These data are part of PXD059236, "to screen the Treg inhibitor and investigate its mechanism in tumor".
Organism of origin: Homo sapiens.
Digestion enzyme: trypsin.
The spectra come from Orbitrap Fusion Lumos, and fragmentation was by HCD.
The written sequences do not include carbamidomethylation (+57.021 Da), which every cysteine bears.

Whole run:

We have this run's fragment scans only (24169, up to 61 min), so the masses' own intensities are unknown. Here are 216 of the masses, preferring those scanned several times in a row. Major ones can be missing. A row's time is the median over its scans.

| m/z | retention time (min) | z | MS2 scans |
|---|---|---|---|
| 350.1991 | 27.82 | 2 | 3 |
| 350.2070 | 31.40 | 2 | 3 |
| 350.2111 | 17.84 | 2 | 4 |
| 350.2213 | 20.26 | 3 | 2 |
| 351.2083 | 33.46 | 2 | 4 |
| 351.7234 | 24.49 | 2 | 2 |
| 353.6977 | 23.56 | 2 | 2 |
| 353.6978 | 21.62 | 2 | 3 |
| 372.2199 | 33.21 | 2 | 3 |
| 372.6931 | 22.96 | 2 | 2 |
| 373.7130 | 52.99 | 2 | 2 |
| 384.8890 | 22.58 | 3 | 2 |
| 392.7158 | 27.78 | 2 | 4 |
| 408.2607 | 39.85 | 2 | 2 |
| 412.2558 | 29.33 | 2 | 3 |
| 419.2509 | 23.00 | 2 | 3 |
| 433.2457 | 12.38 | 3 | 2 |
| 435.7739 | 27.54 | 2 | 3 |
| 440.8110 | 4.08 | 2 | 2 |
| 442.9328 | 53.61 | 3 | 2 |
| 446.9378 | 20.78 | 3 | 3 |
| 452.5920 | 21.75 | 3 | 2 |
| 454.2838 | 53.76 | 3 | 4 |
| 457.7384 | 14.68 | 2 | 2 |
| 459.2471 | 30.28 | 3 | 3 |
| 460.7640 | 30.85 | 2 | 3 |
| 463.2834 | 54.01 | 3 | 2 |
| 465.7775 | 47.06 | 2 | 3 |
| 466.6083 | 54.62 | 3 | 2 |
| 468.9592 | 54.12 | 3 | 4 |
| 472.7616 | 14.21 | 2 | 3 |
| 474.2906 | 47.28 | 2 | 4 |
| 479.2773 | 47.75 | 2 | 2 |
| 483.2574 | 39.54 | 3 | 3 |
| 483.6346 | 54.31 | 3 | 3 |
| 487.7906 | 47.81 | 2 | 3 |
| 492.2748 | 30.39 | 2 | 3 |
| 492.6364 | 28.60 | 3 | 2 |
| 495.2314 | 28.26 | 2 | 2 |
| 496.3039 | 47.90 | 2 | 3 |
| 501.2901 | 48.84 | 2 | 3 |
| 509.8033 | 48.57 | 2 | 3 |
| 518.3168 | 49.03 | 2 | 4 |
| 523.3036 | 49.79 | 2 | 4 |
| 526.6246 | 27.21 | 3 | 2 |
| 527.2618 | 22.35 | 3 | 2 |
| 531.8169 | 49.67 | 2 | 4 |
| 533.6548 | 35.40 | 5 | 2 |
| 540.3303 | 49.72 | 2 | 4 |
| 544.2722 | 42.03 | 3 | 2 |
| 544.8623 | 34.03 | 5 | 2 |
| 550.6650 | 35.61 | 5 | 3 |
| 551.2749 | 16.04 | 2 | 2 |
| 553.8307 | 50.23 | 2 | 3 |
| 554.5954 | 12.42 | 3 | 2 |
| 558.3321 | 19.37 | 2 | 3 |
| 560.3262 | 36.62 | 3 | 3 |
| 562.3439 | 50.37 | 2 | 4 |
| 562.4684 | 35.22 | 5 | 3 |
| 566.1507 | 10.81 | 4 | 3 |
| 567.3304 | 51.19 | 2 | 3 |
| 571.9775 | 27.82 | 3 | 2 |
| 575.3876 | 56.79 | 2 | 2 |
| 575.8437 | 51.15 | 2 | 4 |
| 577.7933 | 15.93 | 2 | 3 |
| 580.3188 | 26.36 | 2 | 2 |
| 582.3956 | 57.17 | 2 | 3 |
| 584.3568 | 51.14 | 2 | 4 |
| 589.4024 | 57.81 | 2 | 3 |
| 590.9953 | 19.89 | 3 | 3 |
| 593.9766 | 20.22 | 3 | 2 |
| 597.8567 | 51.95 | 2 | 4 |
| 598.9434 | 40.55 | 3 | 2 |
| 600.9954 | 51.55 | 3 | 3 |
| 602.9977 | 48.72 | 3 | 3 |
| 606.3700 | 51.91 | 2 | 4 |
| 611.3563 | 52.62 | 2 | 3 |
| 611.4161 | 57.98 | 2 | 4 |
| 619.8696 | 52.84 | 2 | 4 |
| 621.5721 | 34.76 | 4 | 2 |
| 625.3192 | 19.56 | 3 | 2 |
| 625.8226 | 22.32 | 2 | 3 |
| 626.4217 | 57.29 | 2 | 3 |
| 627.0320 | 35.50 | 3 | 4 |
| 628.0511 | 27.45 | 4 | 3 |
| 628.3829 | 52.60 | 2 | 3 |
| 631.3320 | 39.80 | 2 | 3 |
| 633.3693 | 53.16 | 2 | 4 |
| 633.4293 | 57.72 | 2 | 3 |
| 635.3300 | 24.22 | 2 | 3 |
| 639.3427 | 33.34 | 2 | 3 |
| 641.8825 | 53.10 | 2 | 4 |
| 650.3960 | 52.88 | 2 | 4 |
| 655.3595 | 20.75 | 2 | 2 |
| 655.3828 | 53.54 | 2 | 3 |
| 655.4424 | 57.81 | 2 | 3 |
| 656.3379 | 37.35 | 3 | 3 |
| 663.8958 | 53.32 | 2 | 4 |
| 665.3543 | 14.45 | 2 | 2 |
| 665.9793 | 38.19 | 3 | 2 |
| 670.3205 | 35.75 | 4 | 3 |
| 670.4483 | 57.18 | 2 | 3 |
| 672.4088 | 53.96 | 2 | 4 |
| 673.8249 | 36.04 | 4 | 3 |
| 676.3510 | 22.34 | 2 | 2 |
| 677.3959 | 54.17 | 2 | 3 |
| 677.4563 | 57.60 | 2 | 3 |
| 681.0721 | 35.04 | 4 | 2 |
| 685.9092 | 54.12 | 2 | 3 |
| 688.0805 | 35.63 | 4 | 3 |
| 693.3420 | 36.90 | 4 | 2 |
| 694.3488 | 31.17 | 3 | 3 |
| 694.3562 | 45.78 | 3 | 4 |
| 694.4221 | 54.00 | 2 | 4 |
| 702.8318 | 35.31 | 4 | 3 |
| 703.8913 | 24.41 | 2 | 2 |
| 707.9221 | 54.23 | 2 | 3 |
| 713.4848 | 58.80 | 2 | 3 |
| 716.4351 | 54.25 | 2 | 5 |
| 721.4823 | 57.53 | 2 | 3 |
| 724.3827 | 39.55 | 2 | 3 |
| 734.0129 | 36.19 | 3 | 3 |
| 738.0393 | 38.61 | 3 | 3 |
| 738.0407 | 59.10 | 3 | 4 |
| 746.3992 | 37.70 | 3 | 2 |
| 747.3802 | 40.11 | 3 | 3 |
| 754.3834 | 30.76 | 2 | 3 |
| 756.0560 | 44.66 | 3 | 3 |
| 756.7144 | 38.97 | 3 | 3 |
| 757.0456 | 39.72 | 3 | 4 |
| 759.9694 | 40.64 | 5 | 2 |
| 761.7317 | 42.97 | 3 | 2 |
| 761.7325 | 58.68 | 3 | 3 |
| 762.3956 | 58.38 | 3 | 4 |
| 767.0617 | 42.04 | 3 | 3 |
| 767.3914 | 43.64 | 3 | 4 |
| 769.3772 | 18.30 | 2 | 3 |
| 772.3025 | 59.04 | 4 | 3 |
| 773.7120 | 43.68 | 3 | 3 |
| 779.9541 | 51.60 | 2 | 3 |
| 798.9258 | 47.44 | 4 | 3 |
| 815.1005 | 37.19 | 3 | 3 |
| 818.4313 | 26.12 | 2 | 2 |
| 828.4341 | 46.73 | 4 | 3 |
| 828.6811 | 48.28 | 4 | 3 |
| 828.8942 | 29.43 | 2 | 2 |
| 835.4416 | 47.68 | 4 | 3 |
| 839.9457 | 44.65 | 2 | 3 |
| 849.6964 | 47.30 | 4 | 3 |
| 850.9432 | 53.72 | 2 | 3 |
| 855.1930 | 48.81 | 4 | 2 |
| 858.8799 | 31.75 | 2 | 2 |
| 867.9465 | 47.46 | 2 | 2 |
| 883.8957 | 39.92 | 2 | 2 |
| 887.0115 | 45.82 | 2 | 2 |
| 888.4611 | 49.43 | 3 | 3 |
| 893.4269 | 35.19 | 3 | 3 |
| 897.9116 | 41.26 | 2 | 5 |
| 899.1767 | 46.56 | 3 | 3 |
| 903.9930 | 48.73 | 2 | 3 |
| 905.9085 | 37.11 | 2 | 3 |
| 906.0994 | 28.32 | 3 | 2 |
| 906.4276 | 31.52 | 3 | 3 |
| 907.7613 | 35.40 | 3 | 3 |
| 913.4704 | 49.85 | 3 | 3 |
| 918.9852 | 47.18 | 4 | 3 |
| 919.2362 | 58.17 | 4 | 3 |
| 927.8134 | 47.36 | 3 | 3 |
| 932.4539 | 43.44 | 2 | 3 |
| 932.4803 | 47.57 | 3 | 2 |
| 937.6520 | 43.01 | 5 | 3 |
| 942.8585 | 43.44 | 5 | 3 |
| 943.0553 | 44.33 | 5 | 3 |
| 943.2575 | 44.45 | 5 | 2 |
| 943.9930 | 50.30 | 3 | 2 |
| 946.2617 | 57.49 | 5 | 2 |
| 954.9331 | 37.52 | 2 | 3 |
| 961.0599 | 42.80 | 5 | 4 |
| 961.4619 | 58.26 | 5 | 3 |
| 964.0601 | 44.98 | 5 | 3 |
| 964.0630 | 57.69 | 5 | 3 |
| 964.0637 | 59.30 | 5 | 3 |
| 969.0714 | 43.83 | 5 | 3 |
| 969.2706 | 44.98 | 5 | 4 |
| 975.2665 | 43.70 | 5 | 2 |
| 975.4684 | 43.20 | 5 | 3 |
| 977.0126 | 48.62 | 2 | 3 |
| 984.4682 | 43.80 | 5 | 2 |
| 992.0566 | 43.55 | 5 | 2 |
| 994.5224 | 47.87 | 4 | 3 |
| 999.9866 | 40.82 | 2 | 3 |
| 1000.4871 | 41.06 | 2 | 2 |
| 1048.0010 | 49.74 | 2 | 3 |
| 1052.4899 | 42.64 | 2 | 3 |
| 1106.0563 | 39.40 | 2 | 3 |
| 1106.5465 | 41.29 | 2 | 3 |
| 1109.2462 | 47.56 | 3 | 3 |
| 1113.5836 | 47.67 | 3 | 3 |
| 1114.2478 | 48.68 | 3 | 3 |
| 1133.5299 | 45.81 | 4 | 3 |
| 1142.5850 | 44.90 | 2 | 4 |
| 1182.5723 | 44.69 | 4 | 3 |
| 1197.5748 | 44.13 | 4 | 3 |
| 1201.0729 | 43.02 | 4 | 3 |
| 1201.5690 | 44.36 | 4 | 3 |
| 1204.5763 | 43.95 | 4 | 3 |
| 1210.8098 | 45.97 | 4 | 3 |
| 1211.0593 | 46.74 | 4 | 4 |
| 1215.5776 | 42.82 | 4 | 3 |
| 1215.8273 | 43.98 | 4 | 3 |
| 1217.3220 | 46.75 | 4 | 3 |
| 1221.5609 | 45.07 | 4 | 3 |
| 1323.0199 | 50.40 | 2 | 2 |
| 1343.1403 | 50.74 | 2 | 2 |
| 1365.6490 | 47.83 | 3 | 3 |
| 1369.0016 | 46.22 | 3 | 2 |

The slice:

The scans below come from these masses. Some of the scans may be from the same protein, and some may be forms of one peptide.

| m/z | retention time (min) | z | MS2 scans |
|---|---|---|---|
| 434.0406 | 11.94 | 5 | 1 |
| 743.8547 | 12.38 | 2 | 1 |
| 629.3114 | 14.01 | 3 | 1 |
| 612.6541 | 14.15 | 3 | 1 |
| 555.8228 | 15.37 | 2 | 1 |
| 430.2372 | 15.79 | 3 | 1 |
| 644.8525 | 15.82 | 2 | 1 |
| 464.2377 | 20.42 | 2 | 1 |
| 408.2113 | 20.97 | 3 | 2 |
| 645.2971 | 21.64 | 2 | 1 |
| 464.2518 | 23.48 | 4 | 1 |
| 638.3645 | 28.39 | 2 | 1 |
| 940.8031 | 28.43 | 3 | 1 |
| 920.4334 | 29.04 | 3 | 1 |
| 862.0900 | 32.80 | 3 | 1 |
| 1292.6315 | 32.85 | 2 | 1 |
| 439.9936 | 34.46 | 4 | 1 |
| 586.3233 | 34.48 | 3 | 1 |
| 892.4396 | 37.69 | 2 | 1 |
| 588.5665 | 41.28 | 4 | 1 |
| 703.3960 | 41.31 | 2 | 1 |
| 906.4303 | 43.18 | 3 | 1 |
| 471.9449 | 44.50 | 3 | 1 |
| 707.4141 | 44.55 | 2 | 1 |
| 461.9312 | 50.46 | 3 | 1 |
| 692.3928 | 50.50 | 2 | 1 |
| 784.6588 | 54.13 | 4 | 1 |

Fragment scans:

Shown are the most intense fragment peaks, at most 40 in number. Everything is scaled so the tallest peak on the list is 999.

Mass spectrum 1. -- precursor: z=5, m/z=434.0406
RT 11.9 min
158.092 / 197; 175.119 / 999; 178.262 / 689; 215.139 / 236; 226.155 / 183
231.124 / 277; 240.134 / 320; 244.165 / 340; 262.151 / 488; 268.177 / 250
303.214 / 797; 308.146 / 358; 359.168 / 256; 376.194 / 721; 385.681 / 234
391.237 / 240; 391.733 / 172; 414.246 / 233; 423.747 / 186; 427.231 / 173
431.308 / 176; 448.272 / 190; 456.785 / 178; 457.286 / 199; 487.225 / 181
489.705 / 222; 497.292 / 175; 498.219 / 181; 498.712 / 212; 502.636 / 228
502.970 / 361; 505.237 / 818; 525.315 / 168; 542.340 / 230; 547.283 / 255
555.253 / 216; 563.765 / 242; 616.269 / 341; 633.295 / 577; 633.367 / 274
Peak annotations: no ion series assigned
Peptide: no peptide assigned

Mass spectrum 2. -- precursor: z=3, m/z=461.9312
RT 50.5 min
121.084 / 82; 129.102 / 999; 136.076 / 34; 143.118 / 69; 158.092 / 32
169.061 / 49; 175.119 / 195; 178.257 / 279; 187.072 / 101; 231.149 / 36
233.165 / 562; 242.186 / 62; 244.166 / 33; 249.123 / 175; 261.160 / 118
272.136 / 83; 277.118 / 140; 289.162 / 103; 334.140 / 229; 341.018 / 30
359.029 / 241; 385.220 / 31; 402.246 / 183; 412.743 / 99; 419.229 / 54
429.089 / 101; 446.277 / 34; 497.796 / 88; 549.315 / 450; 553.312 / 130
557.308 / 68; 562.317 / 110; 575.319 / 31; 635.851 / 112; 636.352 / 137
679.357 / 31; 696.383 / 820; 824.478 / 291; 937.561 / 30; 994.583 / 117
Peak annotations: y1 +R at 175.119, y2 +N at 289.162, y3 +L at 402.246, y4 +F at 549.315, y5 +F at 696.383, y6 +K at 824.478, y6²⁺ at 412.743, y7 +L at 937.561, y8 +G at 994.583, y8²⁺ at 497.796, y9²⁺ +E at 562.317, y10²⁺ +F at 635.851, b2 +LF at 261.160, y1-NH3 at 158.092, y2-NH3 at 272.136, y3-NH3 at 385.220, y5-NH3 at 679.357, y9-H2O²⁺ at 553.312, a2 at 233.165, int. EG-H2O at 169.061, int. EG at 187.072, int. LK at 242.186, int. FE-CO at 249.123, int. FE at 277.118, int. FEG at 334.140, int. GLKF at 446.277, y10²⁺ iso1 at 636.352
Peptide: LFEGLKFFLNR
Estimated probability: 0.99

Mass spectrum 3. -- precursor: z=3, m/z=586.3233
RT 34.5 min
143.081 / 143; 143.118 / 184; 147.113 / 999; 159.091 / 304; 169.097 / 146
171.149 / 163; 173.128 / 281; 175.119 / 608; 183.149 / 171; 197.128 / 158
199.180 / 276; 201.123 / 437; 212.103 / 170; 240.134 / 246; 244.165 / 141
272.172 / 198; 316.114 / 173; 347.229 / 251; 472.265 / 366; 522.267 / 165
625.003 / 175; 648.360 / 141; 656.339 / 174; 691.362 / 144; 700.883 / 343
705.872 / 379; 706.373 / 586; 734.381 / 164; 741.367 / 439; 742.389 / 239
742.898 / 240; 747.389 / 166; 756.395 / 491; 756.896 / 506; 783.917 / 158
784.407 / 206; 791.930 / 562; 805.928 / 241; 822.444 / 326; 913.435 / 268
Peak annotations: y1 +K at 147.113, y3 +TV at 347.229, b2 +AA at 143.081, b6 at 656.339, b8 +QE at 913.435, b11²⁺ +LLR at 648.360, b12²⁺ +D at 705.872, b13²⁺ +T at 756.395, b14²⁺ +V at 805.928, b13-H2O²⁺ at 747.389, b12²⁺ iso1 at 706.373, b13²⁺ iso1 at 756.896
Peptide: AADRLEQELLRDTVK
Estimated probability: 0.98

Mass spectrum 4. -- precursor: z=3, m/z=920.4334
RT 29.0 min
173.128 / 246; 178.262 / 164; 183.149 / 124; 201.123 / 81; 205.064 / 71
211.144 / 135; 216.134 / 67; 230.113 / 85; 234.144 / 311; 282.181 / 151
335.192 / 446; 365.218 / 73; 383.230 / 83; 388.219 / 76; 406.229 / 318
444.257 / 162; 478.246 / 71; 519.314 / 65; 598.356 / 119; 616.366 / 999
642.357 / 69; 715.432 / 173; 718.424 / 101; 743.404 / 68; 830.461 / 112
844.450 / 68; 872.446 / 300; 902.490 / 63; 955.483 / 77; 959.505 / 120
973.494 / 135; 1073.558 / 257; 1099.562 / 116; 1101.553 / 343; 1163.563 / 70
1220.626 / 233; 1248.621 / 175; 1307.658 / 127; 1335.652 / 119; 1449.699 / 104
Peak annotations: y2 +SK at 234.144, y3 +T at 335.192, y4 +A at 406.229, y5 +L at 519.314, y6 +P at 616.366, y7 +V at 715.432, y8 +D at 830.461, y9 +E at 959.505, y11 +GM[+15.9949] at 1163.563, b2 +SL at 201.123, b4 +SR at 444.257, b6 +PT at 642.357, b7 +T at 743.404, b8 +E at 872.446, b9 +T at 973.494, b10 +Q at 1101.553, b11 +F at 1248.621, b12 +S at 1335.652, b13 +N at 1449.699, y2-H2O at 216.134, y4-H2O at 388.219, y6-H2O at 598.356, y11-CH4SO at 1099.562, b9-H2O at 955.483, b9-H2O²⁺ at 478.246, a2 at 173.128, a8 at 844.450, a10 at 1073.558, a11 at 1220.626, a12 at 1307.658, int. PL-CO at 183.149, int. M[+15.9949]G at 205.064, int. PL at 211.144, int. TQ at 230.113, int. PLA at 282.181, int. PLAT at 383.230
Peptide: SLSRPTTETQFSNM[+15.9949]GM[+15.9949]EDVPLATSK
Estimated probability: 0.99

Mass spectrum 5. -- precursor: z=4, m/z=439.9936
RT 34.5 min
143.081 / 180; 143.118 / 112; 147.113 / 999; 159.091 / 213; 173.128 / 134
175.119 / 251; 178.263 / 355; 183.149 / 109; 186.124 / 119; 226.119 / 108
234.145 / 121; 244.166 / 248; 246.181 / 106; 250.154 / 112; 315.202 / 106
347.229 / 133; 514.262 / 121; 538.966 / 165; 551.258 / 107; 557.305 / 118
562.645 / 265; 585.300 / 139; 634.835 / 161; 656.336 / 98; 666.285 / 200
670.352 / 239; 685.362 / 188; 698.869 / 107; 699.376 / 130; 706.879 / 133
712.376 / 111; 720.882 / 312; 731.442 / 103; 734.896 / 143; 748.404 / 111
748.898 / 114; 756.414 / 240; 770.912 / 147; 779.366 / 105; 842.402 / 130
Same neutral mass as scan 3, in a different charge state and at about the same time. Recurring here: that scan's b2, b6, y1 and y3.
Peak annotations: y1 +K at 147.113, y2 +V at 246.181, y3 +T at 347.229, y6 +LRD at 731.442, y13³⁺ at 538.966, y14³⁺ +A at 562.645, b2 +AA at 143.081, b6 at 656.336, int. DRLE at 514.262
Peptide: AADRLEQELLRDTVK
Estimated probability: 0.99

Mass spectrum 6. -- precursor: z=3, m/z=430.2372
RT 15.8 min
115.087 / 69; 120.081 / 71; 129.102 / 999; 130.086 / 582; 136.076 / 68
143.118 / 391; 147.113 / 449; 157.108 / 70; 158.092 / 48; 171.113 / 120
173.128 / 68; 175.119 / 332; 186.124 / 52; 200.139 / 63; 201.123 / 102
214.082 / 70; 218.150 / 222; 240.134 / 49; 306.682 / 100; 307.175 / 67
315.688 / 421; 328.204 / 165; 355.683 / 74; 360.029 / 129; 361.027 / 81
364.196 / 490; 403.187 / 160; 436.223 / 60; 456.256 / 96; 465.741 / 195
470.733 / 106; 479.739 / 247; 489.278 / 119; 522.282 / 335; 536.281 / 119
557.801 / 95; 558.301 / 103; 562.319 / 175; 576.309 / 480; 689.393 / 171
Peak annotations: y1 +K at 147.113, y2 +A at 218.150, y6 at 562.319, b4 at 456.256, b5²⁺ +R at 306.682, b6²⁺ +N[+0.9840] at 364.196, b8²⁺ +GS at 436.223, b9²⁺ +S at 479.739, b10²⁺ +L at 536.281, y1-H2O at 129.102, y1-NH3 at 130.086, y2-H2O at 200.139, y2-NH3 at 201.123, y11-H2O²⁺ at 557.801, b6-NH3²⁺ at 355.683, b9-H2O²⁺ at 470.733, y11-H2O²⁺ iso1 at 558.301
Peptide: RLGERN[+0.9840]GSSLAK
Estimated probability: 0.99

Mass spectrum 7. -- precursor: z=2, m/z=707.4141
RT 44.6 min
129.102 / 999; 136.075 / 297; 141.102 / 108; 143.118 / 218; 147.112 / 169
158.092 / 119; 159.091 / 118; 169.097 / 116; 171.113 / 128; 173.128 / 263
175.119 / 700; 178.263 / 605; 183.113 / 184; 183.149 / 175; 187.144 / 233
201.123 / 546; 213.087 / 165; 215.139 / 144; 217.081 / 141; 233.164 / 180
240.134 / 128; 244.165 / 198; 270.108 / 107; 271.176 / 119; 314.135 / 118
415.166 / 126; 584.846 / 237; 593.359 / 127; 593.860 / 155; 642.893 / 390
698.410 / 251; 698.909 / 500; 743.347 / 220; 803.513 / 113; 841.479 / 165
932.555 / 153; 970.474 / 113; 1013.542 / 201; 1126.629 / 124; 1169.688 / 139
Peak annotations: y1 +R at 175.119, y7 at 803.513, y8 +E at 932.555, y10²⁺ +PR at 593.359, y11²⁺ +V at 642.893, b9 at 1013.542, b10 +I at 1126.629, y1-NH3 at 158.092, y2-NH3 at 271.176, y10-NH3²⁺ at 584.846, a2 at 201.123, precursor-H2O²⁺ at 698.410, precursor-NH3²⁺ at 698.909, y10²⁺ iso1 at 593.860
Peptide: EVPREALAFIIR
Estimated probability: 0.99

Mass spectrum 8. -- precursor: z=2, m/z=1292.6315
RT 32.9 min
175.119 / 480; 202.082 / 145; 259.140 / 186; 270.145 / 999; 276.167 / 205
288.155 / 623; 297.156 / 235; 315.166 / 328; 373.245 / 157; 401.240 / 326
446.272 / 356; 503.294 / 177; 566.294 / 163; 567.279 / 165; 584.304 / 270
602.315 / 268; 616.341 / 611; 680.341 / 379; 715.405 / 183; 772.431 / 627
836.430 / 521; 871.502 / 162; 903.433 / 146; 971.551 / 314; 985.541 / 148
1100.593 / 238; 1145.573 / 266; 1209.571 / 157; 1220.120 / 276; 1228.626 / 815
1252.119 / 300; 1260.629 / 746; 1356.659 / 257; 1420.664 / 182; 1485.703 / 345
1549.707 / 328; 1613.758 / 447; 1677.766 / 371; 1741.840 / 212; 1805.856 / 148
Peak annotations: y1 +R at 175.119, y2 +T at 276.167, y4 +GL at 446.272, y6 +SM[+15.9949] at 680.341, y8 +GV at 836.430, y11 +CNV at 1209.571, b3 +SSI at 288.155, b4 +I at 401.240, b6 +NS at 602.315, b7 +L at 715.405, b9 +KQ at 971.551, b10 +E at 1100.593, b16 at 1805.856, b16²⁺ at 903.433, y2-NH3 at 259.140, y6-CH4SO at 616.341, y8-CH4SO at 772.431, y9-CH4SO at 871.502, y10-CH4SO at 985.541, y11-CH4SO at 1145.573, y13-CH4SO at 1420.664, y14-CH4SO at 1549.707, y15-CH4SO at 1677.766, b3-H2O at 270.145, b6-H2O at 584.304, a4 at 373.245, precursor-CH4SO²⁺ at 1260.629, int. NS at 202.082, int. INS-H2O at 297.156, int. INS at 315.166
Peptide: SSIINSLKQEQM[+15.9949]CNVGVSM[+15.9949]GLTR
Estimated probability: 0.99

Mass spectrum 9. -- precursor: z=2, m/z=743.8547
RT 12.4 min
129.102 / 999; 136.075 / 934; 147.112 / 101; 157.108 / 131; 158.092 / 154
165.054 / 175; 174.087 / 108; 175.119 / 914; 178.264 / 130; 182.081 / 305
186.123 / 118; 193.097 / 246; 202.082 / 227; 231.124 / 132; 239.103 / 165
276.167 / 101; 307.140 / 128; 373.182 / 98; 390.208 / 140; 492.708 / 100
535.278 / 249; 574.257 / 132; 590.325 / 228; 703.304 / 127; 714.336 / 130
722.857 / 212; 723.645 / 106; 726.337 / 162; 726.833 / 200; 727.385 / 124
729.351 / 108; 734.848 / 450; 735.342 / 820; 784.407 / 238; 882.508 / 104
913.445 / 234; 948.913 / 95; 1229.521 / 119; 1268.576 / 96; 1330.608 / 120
Peak annotations: y1 +R at 175.119, y2 +T at 276.167, y3 +N at 390.208, y5 +SI at 590.325, y6 +H at 727.385, y7 +G at 784.407, y8 +E at 913.445, y9²⁺ +R at 535.278, b2 +NS at 202.082, b5 +SER at 574.257, b6 +E at 703.304, b9²⁺ +GHS at 492.708, y1-H2O at 157.108, y1-NH3 at 158.092, y3-NH3 at 373.182, a2 at 174.087, precursor-H2O²⁺ at 734.848, precursor-NH3²⁺ at 735.342
Peptide: NSSEREGHSINTR
Estimated probability: 0.99

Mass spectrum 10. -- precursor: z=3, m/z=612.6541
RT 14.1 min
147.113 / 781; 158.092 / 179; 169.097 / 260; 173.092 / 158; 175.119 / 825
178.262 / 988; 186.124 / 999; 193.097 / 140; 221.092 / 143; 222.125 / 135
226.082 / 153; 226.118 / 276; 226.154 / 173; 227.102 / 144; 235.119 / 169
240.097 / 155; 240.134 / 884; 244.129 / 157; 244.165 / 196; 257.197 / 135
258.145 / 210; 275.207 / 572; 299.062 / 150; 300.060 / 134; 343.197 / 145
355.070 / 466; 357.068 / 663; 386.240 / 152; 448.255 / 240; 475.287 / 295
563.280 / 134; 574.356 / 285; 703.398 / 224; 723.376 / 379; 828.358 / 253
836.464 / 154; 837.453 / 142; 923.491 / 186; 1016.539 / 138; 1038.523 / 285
Peak annotations: no ion series assigned
Peptide: no peptide assigned

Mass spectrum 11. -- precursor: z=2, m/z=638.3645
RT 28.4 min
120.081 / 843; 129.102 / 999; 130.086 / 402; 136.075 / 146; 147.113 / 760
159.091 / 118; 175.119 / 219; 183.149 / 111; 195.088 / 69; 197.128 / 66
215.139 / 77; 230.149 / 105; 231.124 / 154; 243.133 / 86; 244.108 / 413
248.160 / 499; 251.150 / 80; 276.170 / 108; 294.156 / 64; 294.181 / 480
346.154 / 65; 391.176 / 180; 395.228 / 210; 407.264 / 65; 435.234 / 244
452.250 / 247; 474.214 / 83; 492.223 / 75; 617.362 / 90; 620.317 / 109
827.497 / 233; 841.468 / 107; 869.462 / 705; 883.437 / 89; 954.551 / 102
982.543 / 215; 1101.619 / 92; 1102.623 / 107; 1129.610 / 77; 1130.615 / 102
Peak annotations: y1 +K at 147.113, y2 +F at 294.181, y3 +I at 407.264, b7 at 869.462, b7²⁺ at 435.234, b8 +I at 982.543, b9 +F at 1129.610, y1-H2O at 129.102, y1-NH3 at 130.086, y2-H2O at 276.170, a7 at 841.468, a8 at 954.551, a9 at 1101.619, int. GH at 195.088, int. IE-CO at 215.139, int. IE at 243.133, immonium F at 120.081, immonium Y at 136.075, a9 iso1 at 1102.623, b9 iso1 at 1130.615
Peptide: IGHRYIEIFK
Estimated probability: 0.90

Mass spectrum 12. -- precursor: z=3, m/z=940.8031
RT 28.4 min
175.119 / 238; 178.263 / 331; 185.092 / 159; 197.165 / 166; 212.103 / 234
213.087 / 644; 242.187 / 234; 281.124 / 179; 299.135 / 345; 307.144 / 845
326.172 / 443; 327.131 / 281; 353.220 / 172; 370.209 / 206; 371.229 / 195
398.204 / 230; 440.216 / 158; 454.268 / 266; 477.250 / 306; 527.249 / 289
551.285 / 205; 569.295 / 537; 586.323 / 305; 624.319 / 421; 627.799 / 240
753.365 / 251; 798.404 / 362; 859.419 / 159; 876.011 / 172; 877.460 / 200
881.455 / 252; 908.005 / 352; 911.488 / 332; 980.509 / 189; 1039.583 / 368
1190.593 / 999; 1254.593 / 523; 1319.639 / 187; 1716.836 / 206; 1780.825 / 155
Peak annotations: y2 +CK at 307.144, y4 +GL at 477.250, y5 +F at 624.319, y6 +E at 753.365, y7 +K at 881.455, y10 +PM[+15.9949]E at 1254.593, y10²⁺ at 627.799, y15 at 1780.825, b2 +KL at 242.187, b3 +E at 371.229, b5 +TN at 586.323, b7 +PD at 798.404, b8 +I at 911.488, b9 +K at 1039.583, y10-CH4SO at 1190.593, y11-CH4SO at 1319.639, y15-CH4SO at 1716.836, b3-H2O at 353.220, b4-H2O at 454.268, b5-NH3 at 569.295, int. PS at 185.092, int. NP at 212.103, int. PD at 213.087, int. PSN-H2O at 281.124, int. PSN at 299.135, int. PDI at 326.172, int. NPD at 327.131, int. PSNV at 398.204, int. NPDI at 440.216, int. PSNVE at 527.249
Peptide: KLETNPDIKPSNVEPM[+15.9949]EKEFGLCK picked at isotope +1
Estimated probability: 0.95

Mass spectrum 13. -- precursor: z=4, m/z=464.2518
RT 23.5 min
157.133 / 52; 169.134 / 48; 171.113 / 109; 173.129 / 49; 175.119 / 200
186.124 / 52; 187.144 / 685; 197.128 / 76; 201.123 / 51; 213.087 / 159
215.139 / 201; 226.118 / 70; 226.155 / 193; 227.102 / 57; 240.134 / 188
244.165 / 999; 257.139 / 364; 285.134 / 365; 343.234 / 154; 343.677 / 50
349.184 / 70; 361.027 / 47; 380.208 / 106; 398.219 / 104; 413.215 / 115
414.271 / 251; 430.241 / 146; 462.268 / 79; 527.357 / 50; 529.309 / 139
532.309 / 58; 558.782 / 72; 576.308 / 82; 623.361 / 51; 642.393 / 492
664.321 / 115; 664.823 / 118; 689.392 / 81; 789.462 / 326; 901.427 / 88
Peak annotations: y2 +PK at 244.165, y3 +V at 343.234, y4 +A at 414.271, y5 +I at 527.357, b2 +TL at 215.139, b12²⁺ at 664.321, y2-H2O at 226.155, b2-H2O at 197.128, a2 at 187.144, int. AV at 171.113, int. KG at 186.124, int. PD at 213.087, int. EP at 227.102, b12²⁺ iso1 at 664.823
Peptide: TLEKEAKGEEPDIAVPK
Estimated probability: 0.90

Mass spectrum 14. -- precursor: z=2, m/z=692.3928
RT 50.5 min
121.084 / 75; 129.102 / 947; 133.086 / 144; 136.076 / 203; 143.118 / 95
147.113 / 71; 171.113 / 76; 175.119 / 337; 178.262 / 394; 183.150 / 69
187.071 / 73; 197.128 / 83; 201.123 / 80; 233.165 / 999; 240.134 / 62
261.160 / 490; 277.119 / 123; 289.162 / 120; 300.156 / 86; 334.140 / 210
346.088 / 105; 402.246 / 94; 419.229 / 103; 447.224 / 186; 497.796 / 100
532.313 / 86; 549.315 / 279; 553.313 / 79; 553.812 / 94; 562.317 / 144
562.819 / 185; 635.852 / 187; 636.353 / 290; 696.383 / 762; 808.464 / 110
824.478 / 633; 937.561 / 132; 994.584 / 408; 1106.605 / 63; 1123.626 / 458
The same neutral mass as scan 2, in a different charge state and at about the same time. Recurring here: that scan's y4, y5, y6, y7, y8, y8²⁺, y9²⁺ and y10²⁺.
Peak annotations: y1 +R at 175.119, y2 +N at 289.162, y3 +L at 402.246, y4 +F at 549.315, y5 +F at 696.383, y6 +K at 824.478, y7 +L at 937.561, y8 +G at 994.584, y8²⁺ at 497.796, y9 +E at 1123.626, y9²⁺ at 562.317, y10²⁺ +F at 635.852, b2 +LF at 261.160, b4 +EG at 447.224, y9-NH3 at 1106.605, y9-H2O²⁺ at 553.313, a2 at 233.165, a4 at 419.229, int. GL-CO at 143.118, int. GL at 171.113, int. EG at 187.071, int. FE at 277.119, int. EGL at 300.156, int. FEG at 334.140, y9-H2O²⁺ iso1 at 553.812, y9²⁺ iso1 at 562.819, y10²⁺ iso1 at 636.353
Peptide: LFEGLKFFLNR
Estimated probability: 0.99

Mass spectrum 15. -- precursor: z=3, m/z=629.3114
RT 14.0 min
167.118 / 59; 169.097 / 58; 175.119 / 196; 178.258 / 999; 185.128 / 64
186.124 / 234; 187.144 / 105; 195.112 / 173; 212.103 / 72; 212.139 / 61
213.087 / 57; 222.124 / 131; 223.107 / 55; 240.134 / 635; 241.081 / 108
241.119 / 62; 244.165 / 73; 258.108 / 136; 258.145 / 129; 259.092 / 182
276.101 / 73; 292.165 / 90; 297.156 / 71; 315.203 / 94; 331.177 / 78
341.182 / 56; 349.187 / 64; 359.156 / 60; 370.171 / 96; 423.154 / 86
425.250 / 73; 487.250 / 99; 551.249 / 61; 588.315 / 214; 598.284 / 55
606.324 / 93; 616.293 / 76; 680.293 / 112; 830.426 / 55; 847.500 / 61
Peak annotations: no ion series assigned
Peptide: not identified

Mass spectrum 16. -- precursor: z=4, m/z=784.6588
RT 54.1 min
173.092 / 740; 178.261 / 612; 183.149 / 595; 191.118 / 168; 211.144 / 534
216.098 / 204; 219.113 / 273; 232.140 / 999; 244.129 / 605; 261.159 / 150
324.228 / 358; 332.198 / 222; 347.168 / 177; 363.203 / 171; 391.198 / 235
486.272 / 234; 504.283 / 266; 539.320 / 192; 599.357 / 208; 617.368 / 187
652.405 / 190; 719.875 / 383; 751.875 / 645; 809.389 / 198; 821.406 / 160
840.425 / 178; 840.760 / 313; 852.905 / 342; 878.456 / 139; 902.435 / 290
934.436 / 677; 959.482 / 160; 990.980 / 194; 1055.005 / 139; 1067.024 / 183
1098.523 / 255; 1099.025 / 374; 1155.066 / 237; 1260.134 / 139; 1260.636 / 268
Peak annotations: y2 +GR at 232.140, y3 +N[+0.9840] at 347.168, y14²⁺ at 751.875, y15²⁺ +D at 809.389, y16²⁺ +S at 852.905, y17²⁺ +Y at 934.436, y18²⁺ +I at 990.980, y19²⁺ +Q at 1055.005, y20²⁺ +S at 1098.523, y21²⁺ +L at 1155.066, y23²⁺ +PI at 1260.134, y23³⁺ at 840.425, b2 +TA at 173.092, b3 +A at 244.129, b4 +F at 391.198, b5 +L at 504.283, b6 +L at 617.368, y14-CH4SO²⁺ at 719.875, y17-CH4SO²⁺ at 902.435, b5-H2O at 486.272, b6-H2O at 599.357, a4 at 363.203, int. LP-CO at 183.149, int. AF-CO at 191.118, int. LP at 211.144, int. SQ at 216.098, int. AF at 219.113, int. FL at 261.159, int. LLP at 324.228, int. AFL at 332.198, int. PILSQ at 539.320, int. PILSQI at 652.405, y23³⁺ iso1 at 840.760, y20²⁺ iso1 at 1099.025, y23²⁺ iso1 at 1260.636
Peptide: TAAFLLPILSQIYSDGPGEALRAM[+15.9949]KEN[+0.9840]GR
Estimated probability: 0.80
Other possibilities: TAAFLLPILSQIYSDGP[+15.9949]GEALRAMKEN[+0.9840]GR (0.15)

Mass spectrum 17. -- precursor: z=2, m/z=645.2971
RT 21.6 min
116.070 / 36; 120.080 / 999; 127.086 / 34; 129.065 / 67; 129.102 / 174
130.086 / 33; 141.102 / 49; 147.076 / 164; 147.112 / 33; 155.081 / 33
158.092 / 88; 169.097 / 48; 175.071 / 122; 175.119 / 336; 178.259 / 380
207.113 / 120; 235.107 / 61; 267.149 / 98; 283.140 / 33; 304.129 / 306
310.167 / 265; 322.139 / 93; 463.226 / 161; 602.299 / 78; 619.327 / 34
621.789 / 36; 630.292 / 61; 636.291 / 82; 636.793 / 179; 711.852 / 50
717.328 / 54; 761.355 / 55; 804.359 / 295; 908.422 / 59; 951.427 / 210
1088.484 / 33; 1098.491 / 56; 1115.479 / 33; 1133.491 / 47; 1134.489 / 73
Peak annotations: y1 +R at 175.119, y5 at 463.226, y6 +R at 619.327, y6²⁺ at 310.167, b2 +SS at 175.071, b3 +F at 322.139, b11 at 1115.479, y1-NH3 at 158.092, y6-NH3 at 602.299, y7-NH3 at 717.328, y8-NH3 at 804.359, y9-NH3 at 951.427, y10-NH3 at 1098.491, b3-H2O at 304.129, a2 at 147.076, precursor-H2O²⁺ at 636.291, int. SF-CO at 207.113, int. SF at 235.107, immonium F at 120.080
Peptide: SSFFSDRGSGSR
Estimated probability: 0.90

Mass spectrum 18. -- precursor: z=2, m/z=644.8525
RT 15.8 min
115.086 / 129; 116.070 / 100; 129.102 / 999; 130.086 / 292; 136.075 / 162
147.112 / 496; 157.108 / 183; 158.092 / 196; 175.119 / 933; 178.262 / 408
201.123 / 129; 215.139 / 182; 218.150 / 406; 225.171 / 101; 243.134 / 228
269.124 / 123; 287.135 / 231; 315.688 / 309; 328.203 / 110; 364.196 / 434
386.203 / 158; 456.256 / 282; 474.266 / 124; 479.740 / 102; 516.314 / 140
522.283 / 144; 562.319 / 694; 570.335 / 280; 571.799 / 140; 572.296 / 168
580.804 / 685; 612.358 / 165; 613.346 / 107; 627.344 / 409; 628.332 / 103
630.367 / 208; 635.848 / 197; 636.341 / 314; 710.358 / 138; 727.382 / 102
Same neutral mass as scan 6, in a different charge state and at about the same time. Shared peaks include that scan's b4, b6²⁺, b9²⁺, y1, y2 and y6.
Peak annotations: y1 +K at 147.112, y2 +A at 218.150, y6 at 562.319, b4 at 456.256, b5 +R at 612.358, b6 +N[+0.9840] at 727.382, b6²⁺ at 364.196, b9²⁺ +GSS at 479.740, b11²⁺ +LA at 571.799, y1-H2O at 129.102, y1-NH3 at 130.086, y2-NH3 at 201.123, b6-NH3 at 710.358, precursor-H2O²⁺ at 635.848, precursor-NH3²⁺ at 636.341, b11²⁺ iso1 at 572.296
Peptide: RLGERN[+0.9840]GSSLAK
Estimated probability: 0.99

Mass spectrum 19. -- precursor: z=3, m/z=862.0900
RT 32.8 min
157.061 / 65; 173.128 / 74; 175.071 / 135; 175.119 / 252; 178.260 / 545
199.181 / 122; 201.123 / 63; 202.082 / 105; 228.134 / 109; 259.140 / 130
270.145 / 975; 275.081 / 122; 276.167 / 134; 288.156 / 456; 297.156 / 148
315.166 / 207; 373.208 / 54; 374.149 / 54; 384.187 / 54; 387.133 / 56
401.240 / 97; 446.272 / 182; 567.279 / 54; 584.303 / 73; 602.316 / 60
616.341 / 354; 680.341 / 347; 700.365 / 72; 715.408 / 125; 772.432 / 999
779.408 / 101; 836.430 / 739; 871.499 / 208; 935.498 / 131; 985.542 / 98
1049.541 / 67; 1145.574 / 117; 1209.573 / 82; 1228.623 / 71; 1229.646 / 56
The same neutral mass as scan 8, at another charge and at about the same time. The peaks in common include that scan's b4, b6, y1, y2, y4, y6, y8 and y11.
Peak annotations: y1 +R at 175.119, y2 +T at 276.167, y4 +GL at 446.272, y5²⁺ +M[+15.9949] at 297.156, y6 +S at 680.341, y7 +V at 779.408, y8 +G at 836.430, y9 +V at 935.498, y10 +N at 1049.541, y11 +C at 1209.573, b2 +SS at 175.071, b3 +I at 288.156, b4 +I at 401.240, b6 +NS at 602.316, y2-NH3 at 259.140, y6-CH4SO at 616.341, y7-CH4SO at 715.408, y8-CH4SO at 772.432, y9-CH4SO at 871.499, y10-CH4SO at 985.542, y11-CH4SO at 1145.574, b2-H2O at 157.061, b3-H2O at 270.145, b6-H2O at 584.303, int. SI-CO at 173.128, int. SI at 201.123, int. NS at 202.082, int. IN at 228.134, int. CN at 275.081, int. INS at 315.166, int. CNV at 374.149
Peptide: SSIINSLKQEQM[+15.9949]CNVGVSM[+15.9949]GLTR
Estimated probability: 0.99

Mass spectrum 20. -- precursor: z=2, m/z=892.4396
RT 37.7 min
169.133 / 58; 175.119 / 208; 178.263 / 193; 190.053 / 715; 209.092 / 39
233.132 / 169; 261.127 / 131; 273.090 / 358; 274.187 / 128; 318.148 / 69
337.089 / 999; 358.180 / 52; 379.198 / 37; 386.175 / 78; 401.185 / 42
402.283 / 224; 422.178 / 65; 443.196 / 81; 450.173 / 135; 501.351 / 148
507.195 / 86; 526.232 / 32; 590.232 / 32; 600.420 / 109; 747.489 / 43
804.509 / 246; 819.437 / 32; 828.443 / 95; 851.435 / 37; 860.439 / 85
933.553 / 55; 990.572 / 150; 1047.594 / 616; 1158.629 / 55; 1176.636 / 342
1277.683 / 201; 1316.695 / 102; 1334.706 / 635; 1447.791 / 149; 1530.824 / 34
Peak annotations: y1 +R at 175.119, y2 +V at 274.187, y3 +K at 402.283, y4 +V at 501.351, y5 +V at 600.420, y6 +F at 747.489, y7 +G at 804.509, y8 +E at 933.553, y9 +G at 990.572, y10 +G at 1047.594, y11 +E at 1176.636, y12 +T at 1277.683, y13 +G at 1334.706, y14 +L at 1447.791, b1 +[+42.0106]-M[+15.9949] at 190.053, b2 +M[+15.9949] at 337.089, b3 +L at 450.173, b4 +G at 507.195, y11-H2O at 1158.629, y13-H2O at 1316.695, y15-CH4SO at 1530.824, b2-CH4SO at 273.090, b3-CH4SO at 386.175, b4-CH4SO at 443.196, b5-H2O at 590.232, a3 at 422.178, precursor-CH4SO²⁺ at 860.439, int. M[+15.9949]L-CO at 233.132, int. M[+15.9949]L at 261.127, int. M[+15.9949]LG at 318.148
Peptide: [+42.0106]-M[+15.9949]M[+15.9949]LGTEGGEGFVVKVR
Estimated probability: 0.99

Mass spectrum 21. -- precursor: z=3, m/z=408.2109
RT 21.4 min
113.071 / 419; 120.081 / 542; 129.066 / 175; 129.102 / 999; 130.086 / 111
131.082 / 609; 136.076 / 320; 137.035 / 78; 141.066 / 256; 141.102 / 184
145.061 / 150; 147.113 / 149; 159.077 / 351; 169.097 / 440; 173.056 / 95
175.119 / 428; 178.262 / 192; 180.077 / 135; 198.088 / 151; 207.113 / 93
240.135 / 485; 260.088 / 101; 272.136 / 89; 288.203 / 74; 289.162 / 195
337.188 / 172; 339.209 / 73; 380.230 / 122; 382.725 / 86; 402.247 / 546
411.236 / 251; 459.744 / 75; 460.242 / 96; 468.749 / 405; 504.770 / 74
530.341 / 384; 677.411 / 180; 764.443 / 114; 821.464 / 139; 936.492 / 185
Peak annotations: y1 +R at 175.119, y2 +N at 289.162, y3 +L at 402.247, y4 +K at 530.341, y5 +F at 677.411, y5²⁺ at 339.209, y6 +S at 764.443, y6²⁺ at 382.725, y7 +G at 821.464, y7²⁺ at 411.236, y8 +N[+0.9840] at 936.492, y8²⁺ at 468.749, b2 +GT at 159.077, y2-NH3 at 272.136, y8-H2O²⁺ at 459.744, b2-H2O at 141.066, b3-H2O at 198.088, a2 at 131.082, int. GA at 129.066, int. GS at 145.061, int. N[+0.9840]G at 173.056, int. N[+0.9840]GS at 260.088, immonium F at 120.081
Peptide: GTGAN[+0.9840]GSFKLNR
Estimated probability: 0.99

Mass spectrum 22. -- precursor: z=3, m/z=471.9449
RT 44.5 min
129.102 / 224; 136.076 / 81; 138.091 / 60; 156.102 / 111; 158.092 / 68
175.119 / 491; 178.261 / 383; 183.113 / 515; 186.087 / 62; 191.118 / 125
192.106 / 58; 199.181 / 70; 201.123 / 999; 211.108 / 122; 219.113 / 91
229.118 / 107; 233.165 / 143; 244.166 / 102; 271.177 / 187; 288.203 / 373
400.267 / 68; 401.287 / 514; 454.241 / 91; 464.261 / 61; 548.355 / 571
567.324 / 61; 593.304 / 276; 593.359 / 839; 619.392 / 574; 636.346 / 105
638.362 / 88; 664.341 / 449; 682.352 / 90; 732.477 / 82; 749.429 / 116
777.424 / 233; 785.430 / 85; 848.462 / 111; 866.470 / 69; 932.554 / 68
The same neutral mass as scan 7, in a different charge state and at about the same time. Shared peaks include scan 7's y1, y8 and y10²⁺.
Peak annotations: y1 +R at 175.119, y2 +I at 288.203, y3 +I at 401.287, y4 +F at 548.355, y5 +A at 619.392, y6 +L at 732.477, y8 +EA at 932.554, y10²⁺ +PR at 593.359, b2 +EV at 229.118, b6 at 682.352, b8 +LA at 866.470, y1-NH3 at 158.092, y2-NH3 at 271.177, b2-H2O at 211.108, b4-H2O at 464.261, b5-H2O at 593.304, b6-H2O at 664.341, b7-H2O at 777.424, b8-H2O at 848.462, a2 at 201.123, int. AF-CO at 191.118, int. AF at 219.113, int. PREA at 454.241, int. PREAL at 567.324, int. PREALA at 638.362
Peptide: EVPREALAFIIR
Estimated probability: 0.99

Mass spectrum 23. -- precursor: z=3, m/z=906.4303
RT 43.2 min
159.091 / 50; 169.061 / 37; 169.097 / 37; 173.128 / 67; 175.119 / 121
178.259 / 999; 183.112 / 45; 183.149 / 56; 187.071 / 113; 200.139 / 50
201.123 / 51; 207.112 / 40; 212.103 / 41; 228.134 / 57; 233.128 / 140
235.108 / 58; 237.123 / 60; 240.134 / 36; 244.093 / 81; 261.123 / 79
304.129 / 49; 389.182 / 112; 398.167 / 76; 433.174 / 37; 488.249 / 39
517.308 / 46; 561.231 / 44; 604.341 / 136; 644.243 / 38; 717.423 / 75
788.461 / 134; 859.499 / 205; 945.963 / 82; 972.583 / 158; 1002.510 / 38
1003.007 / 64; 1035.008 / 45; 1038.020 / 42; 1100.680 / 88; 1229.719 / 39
Peak annotations: y1 +R at 175.119, y5 at 517.308, y6 +S at 604.341, y7 +L at 717.423, y8 +A at 788.461, y9 +A at 859.499, y10 +L at 972.583, y11 +K at 1100.680, y12 +E at 1229.719, b5-H2O at 398.167, b6-H2O at 561.231, int. GEG at 244.093
Peptide: AGEGTYALDSESCM[+15.9949]EKLAALSASLAR
Estimated probability: 0.90

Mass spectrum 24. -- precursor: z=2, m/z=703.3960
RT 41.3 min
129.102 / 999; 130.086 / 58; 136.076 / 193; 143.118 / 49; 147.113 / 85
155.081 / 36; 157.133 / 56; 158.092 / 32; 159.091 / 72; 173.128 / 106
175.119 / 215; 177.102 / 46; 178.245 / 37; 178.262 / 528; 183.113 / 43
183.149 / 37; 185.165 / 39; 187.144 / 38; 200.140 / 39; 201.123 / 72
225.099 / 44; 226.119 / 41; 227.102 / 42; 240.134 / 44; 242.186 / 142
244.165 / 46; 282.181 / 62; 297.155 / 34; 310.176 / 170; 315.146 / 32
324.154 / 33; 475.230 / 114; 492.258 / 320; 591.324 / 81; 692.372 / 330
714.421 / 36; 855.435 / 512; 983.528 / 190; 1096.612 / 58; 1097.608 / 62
Peak annotations: y1 +R at 175.119, y4 +PGY at 492.258, y5 +V at 591.324, y6 +T at 692.372, y7 +Y at 855.435, y8 +K at 983.528, y9 +L at 1096.612, b3 +[-17.0265]-QVV at 310.176, b6 +LKY at 714.421, y1-NH3 at 158.092, y4-NH3 at 475.230, a2 at 183.113, a3 at 282.181, int. PG at 155.081, int. TV-CO at 173.128, int. TV at 201.123, int. LK at 242.186, immonium Y at 136.076, y9 iso1 at 1097.608
Peptide: [-17.0265]-QVVLKYTVPGYR
Estimated probability: 0.99

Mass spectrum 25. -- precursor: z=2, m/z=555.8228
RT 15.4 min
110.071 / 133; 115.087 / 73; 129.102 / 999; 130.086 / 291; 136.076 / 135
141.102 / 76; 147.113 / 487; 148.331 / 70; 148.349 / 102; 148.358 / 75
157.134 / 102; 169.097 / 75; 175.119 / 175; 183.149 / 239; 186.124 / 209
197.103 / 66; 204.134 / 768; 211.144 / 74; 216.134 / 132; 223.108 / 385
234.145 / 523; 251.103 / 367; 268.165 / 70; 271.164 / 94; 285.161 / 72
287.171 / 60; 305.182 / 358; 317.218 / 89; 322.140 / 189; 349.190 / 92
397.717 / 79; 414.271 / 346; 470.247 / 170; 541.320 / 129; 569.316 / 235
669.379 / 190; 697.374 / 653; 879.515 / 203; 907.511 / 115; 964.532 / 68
Peak annotations: y1 +K at 147.113, y2 +G at 204.134, y3 +L at 317.218, y4 +P at 414.271, b4 at 470.247, b5 +V at 569.316, b5²⁺ at 285.161, b6 +Q at 697.374, b6²⁺ at 349.190, b7²⁺ +P at 397.717, b8 +L at 907.511, b9 +G at 964.532, y1-H2O at 129.102, y1-NH3 at 130.086, y2-H2O at 186.124, b2-NH3 at 197.103, a5 at 541.320, a6 at 669.379, a8 at 879.515, int. PL-CO at 183.149, int. PL at 211.144, int. PLG at 268.165
Peptide: GRQQVQPLGK
Estimated probability: 0.99

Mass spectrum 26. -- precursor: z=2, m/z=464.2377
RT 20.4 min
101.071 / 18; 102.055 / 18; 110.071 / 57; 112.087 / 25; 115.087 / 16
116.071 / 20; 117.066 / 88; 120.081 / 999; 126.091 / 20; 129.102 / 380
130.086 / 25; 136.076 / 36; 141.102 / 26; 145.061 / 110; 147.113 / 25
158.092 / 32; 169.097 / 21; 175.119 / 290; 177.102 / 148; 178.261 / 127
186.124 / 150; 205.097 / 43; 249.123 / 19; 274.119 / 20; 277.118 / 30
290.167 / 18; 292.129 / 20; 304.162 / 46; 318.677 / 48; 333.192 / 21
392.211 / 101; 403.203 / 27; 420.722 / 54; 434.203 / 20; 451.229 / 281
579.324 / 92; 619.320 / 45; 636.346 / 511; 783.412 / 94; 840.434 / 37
Peak annotations: y1 +R at 175.119, y2 +E at 304.162, y3 +F at 451.229, y4 +K at 579.324, y4²⁺ at 290.167, y5 +G at 636.346, y5²⁺ at 318.677, y6 +F at 783.412, y6²⁺ at 392.211, y7 +G at 840.434, y7²⁺ at 420.722, b2 +SG at 145.061, b3 +F at 292.129, y1-NH3 at 158.092, y3-NH3 at 434.203, y5-NH3 at 619.320, b3-H2O at 274.119, a2 at 117.066, int. GF-CO at 177.102, int. GK at 186.124, int. GF at 205.097, int. FE-CO at 249.123, int. FE at 277.118, int. FGK at 333.192, immonium E at 102.055, immonium R-NH3 at 112.087, immonium F at 120.081
Peptide: SGFGKFER
Estimated probability: 0.99

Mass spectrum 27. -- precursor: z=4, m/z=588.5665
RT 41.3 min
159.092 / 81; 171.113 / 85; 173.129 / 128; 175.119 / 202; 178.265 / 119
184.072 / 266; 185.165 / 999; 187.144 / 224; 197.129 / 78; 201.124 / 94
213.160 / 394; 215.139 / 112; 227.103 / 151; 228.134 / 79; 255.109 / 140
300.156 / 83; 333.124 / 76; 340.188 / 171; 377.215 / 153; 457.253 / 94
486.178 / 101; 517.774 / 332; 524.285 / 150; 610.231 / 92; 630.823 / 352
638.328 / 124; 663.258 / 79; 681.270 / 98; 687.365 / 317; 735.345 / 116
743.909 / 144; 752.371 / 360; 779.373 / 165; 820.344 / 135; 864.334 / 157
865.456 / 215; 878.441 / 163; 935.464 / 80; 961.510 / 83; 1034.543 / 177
Peak annotations: y1 +R at 175.119, y3 +TT at 377.215, y4 +F at 524.285, y5 +N at 638.328, y6 +N at 752.371, y7 +L at 865.456, b4 at 457.253, b9 at 1034.543, b9²⁺ at 517.774, b11²⁺ +PE at 630.823, b12²⁺ +I at 687.365, b13²⁺ +I at 743.909, y6-NH3 at 735.345, y8-NH3 at 961.510, int. IPE at 340.188
Peptide: RGKDPTEHIPEIILNNFTTR
Estimated probability: 0.99

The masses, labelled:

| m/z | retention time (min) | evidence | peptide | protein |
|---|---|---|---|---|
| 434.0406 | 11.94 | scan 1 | unknown | - |
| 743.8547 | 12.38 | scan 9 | NSSEREGHSINTR | ATXN2 |
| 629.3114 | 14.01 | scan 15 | unknown | - |
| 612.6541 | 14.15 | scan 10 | unknown | - |
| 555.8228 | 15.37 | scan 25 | GRQQVQPLGK | CCDC137 |
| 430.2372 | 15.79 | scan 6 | RLGERN[+0.9840]GSSLAK | H1-10 |
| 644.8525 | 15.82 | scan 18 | RLGERN[+0.9840]GSSLAK | H1-10 |
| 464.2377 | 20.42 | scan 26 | SGFGKFER | DDX3X |
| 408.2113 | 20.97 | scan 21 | GTGAN[+0.9840]GSFKLNR | H1-10 |
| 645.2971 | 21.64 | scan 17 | SSFFSDRGSGSR | DDX3X |
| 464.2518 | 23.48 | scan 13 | TLEKEAKGEEPDIAVPK | CCDC137 |
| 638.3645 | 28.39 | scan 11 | IGHRYIEIFK | HNRNPH1 (or a close relative) |
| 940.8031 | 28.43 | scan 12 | KLETNPDIKPSNVEPM[+15.9949]EKEFGLCK picked at isotope +1 | GNL3 |
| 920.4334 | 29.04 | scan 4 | SLSRPTTETQFSNM[+15.9949]GM[+15.9949]EDVPLATSK | SPATS2 |
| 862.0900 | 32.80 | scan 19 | SSIINSLKQEQM[+15.9949]CNVGVSM[+15.9949]GLTR | GNL3 |
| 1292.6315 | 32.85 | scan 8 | SSIINSLKQEQM[+15.9949]CNVGVSM[+15.9949]GLTR | GNL3 |
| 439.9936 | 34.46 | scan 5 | AADRLEQELLRDTVK | CCDC137 |
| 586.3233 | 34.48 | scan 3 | AADRLEQELLRDTVK | CCDC137 |
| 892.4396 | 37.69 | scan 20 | [+42.0106]-M[+15.9949]M[+15.9949]LGTEGGEGFVVKVR | HNRNPH1 |
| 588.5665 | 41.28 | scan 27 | RGKDPTEHIPEIILNNFTTR | RPF1 |
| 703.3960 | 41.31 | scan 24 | [-17.0265]-QVVLKYTVPGYR | GNL3 |
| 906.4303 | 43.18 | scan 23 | AGEGTYALDSESCM[+15.9949]EKLAALSASLAR | PES1 |
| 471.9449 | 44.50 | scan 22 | EVPREALAFIIR | PES1 |
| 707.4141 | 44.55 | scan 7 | EVPREALAFIIR | PES1 |
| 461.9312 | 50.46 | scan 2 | LFEGLKFFLNR | PES1 |
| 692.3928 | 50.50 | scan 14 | LFEGLKFFLNR | PES1 |
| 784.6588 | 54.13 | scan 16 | TAAFLLPILSQIYSDGPGEALRAM[+15.9949]KEN[+0.9840]GR (site uncertain) | DDX3X |

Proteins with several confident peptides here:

- Scans 2, 7, 14, 22 and 23: 3 peptides of Pescadillo homolog (PES1, O00541). These scans cover residues 260-285 and 326-348 of its 588 residues.
- Scans 3, 5, 13 and 25: 3 peptides of Coiled-coil domain-containing protein 137 (CCDC137, Q6PK04). These scans cover residues 25-34, 97-113 and 183-197 of its 289 residues.
- Scans 6, 18 and 21: 2 peptides of Histone H1.10 (H1-10, Q92522). These scans cover residues 58-69 and 107-118 of its 213 residues.
- Scans 8, 12, 19 and 24: 3 peptides of Guanine nucleotide-binding protein-like 3 (GNL3, Q9BVP2). These scans cover residues 91-114, 268-290 and 348-359 of its 549 residues.
- Scans 11 and 20: 2 peptides of Heterogeneous nuclear ribonucleoprotein H (HNRNPH1, P31943). These scans cover residues 1-16 and 176-185 of its 449 residues. 1 of the peptides could also come from a close relative.
- Scans 16, 17 and 26: 3 peptides of ATP-dependent RNA helicase DDX3X (DDX3X, O00571). These scans cover residues 82-93, 114-121 and 231-259 of its 662 residues.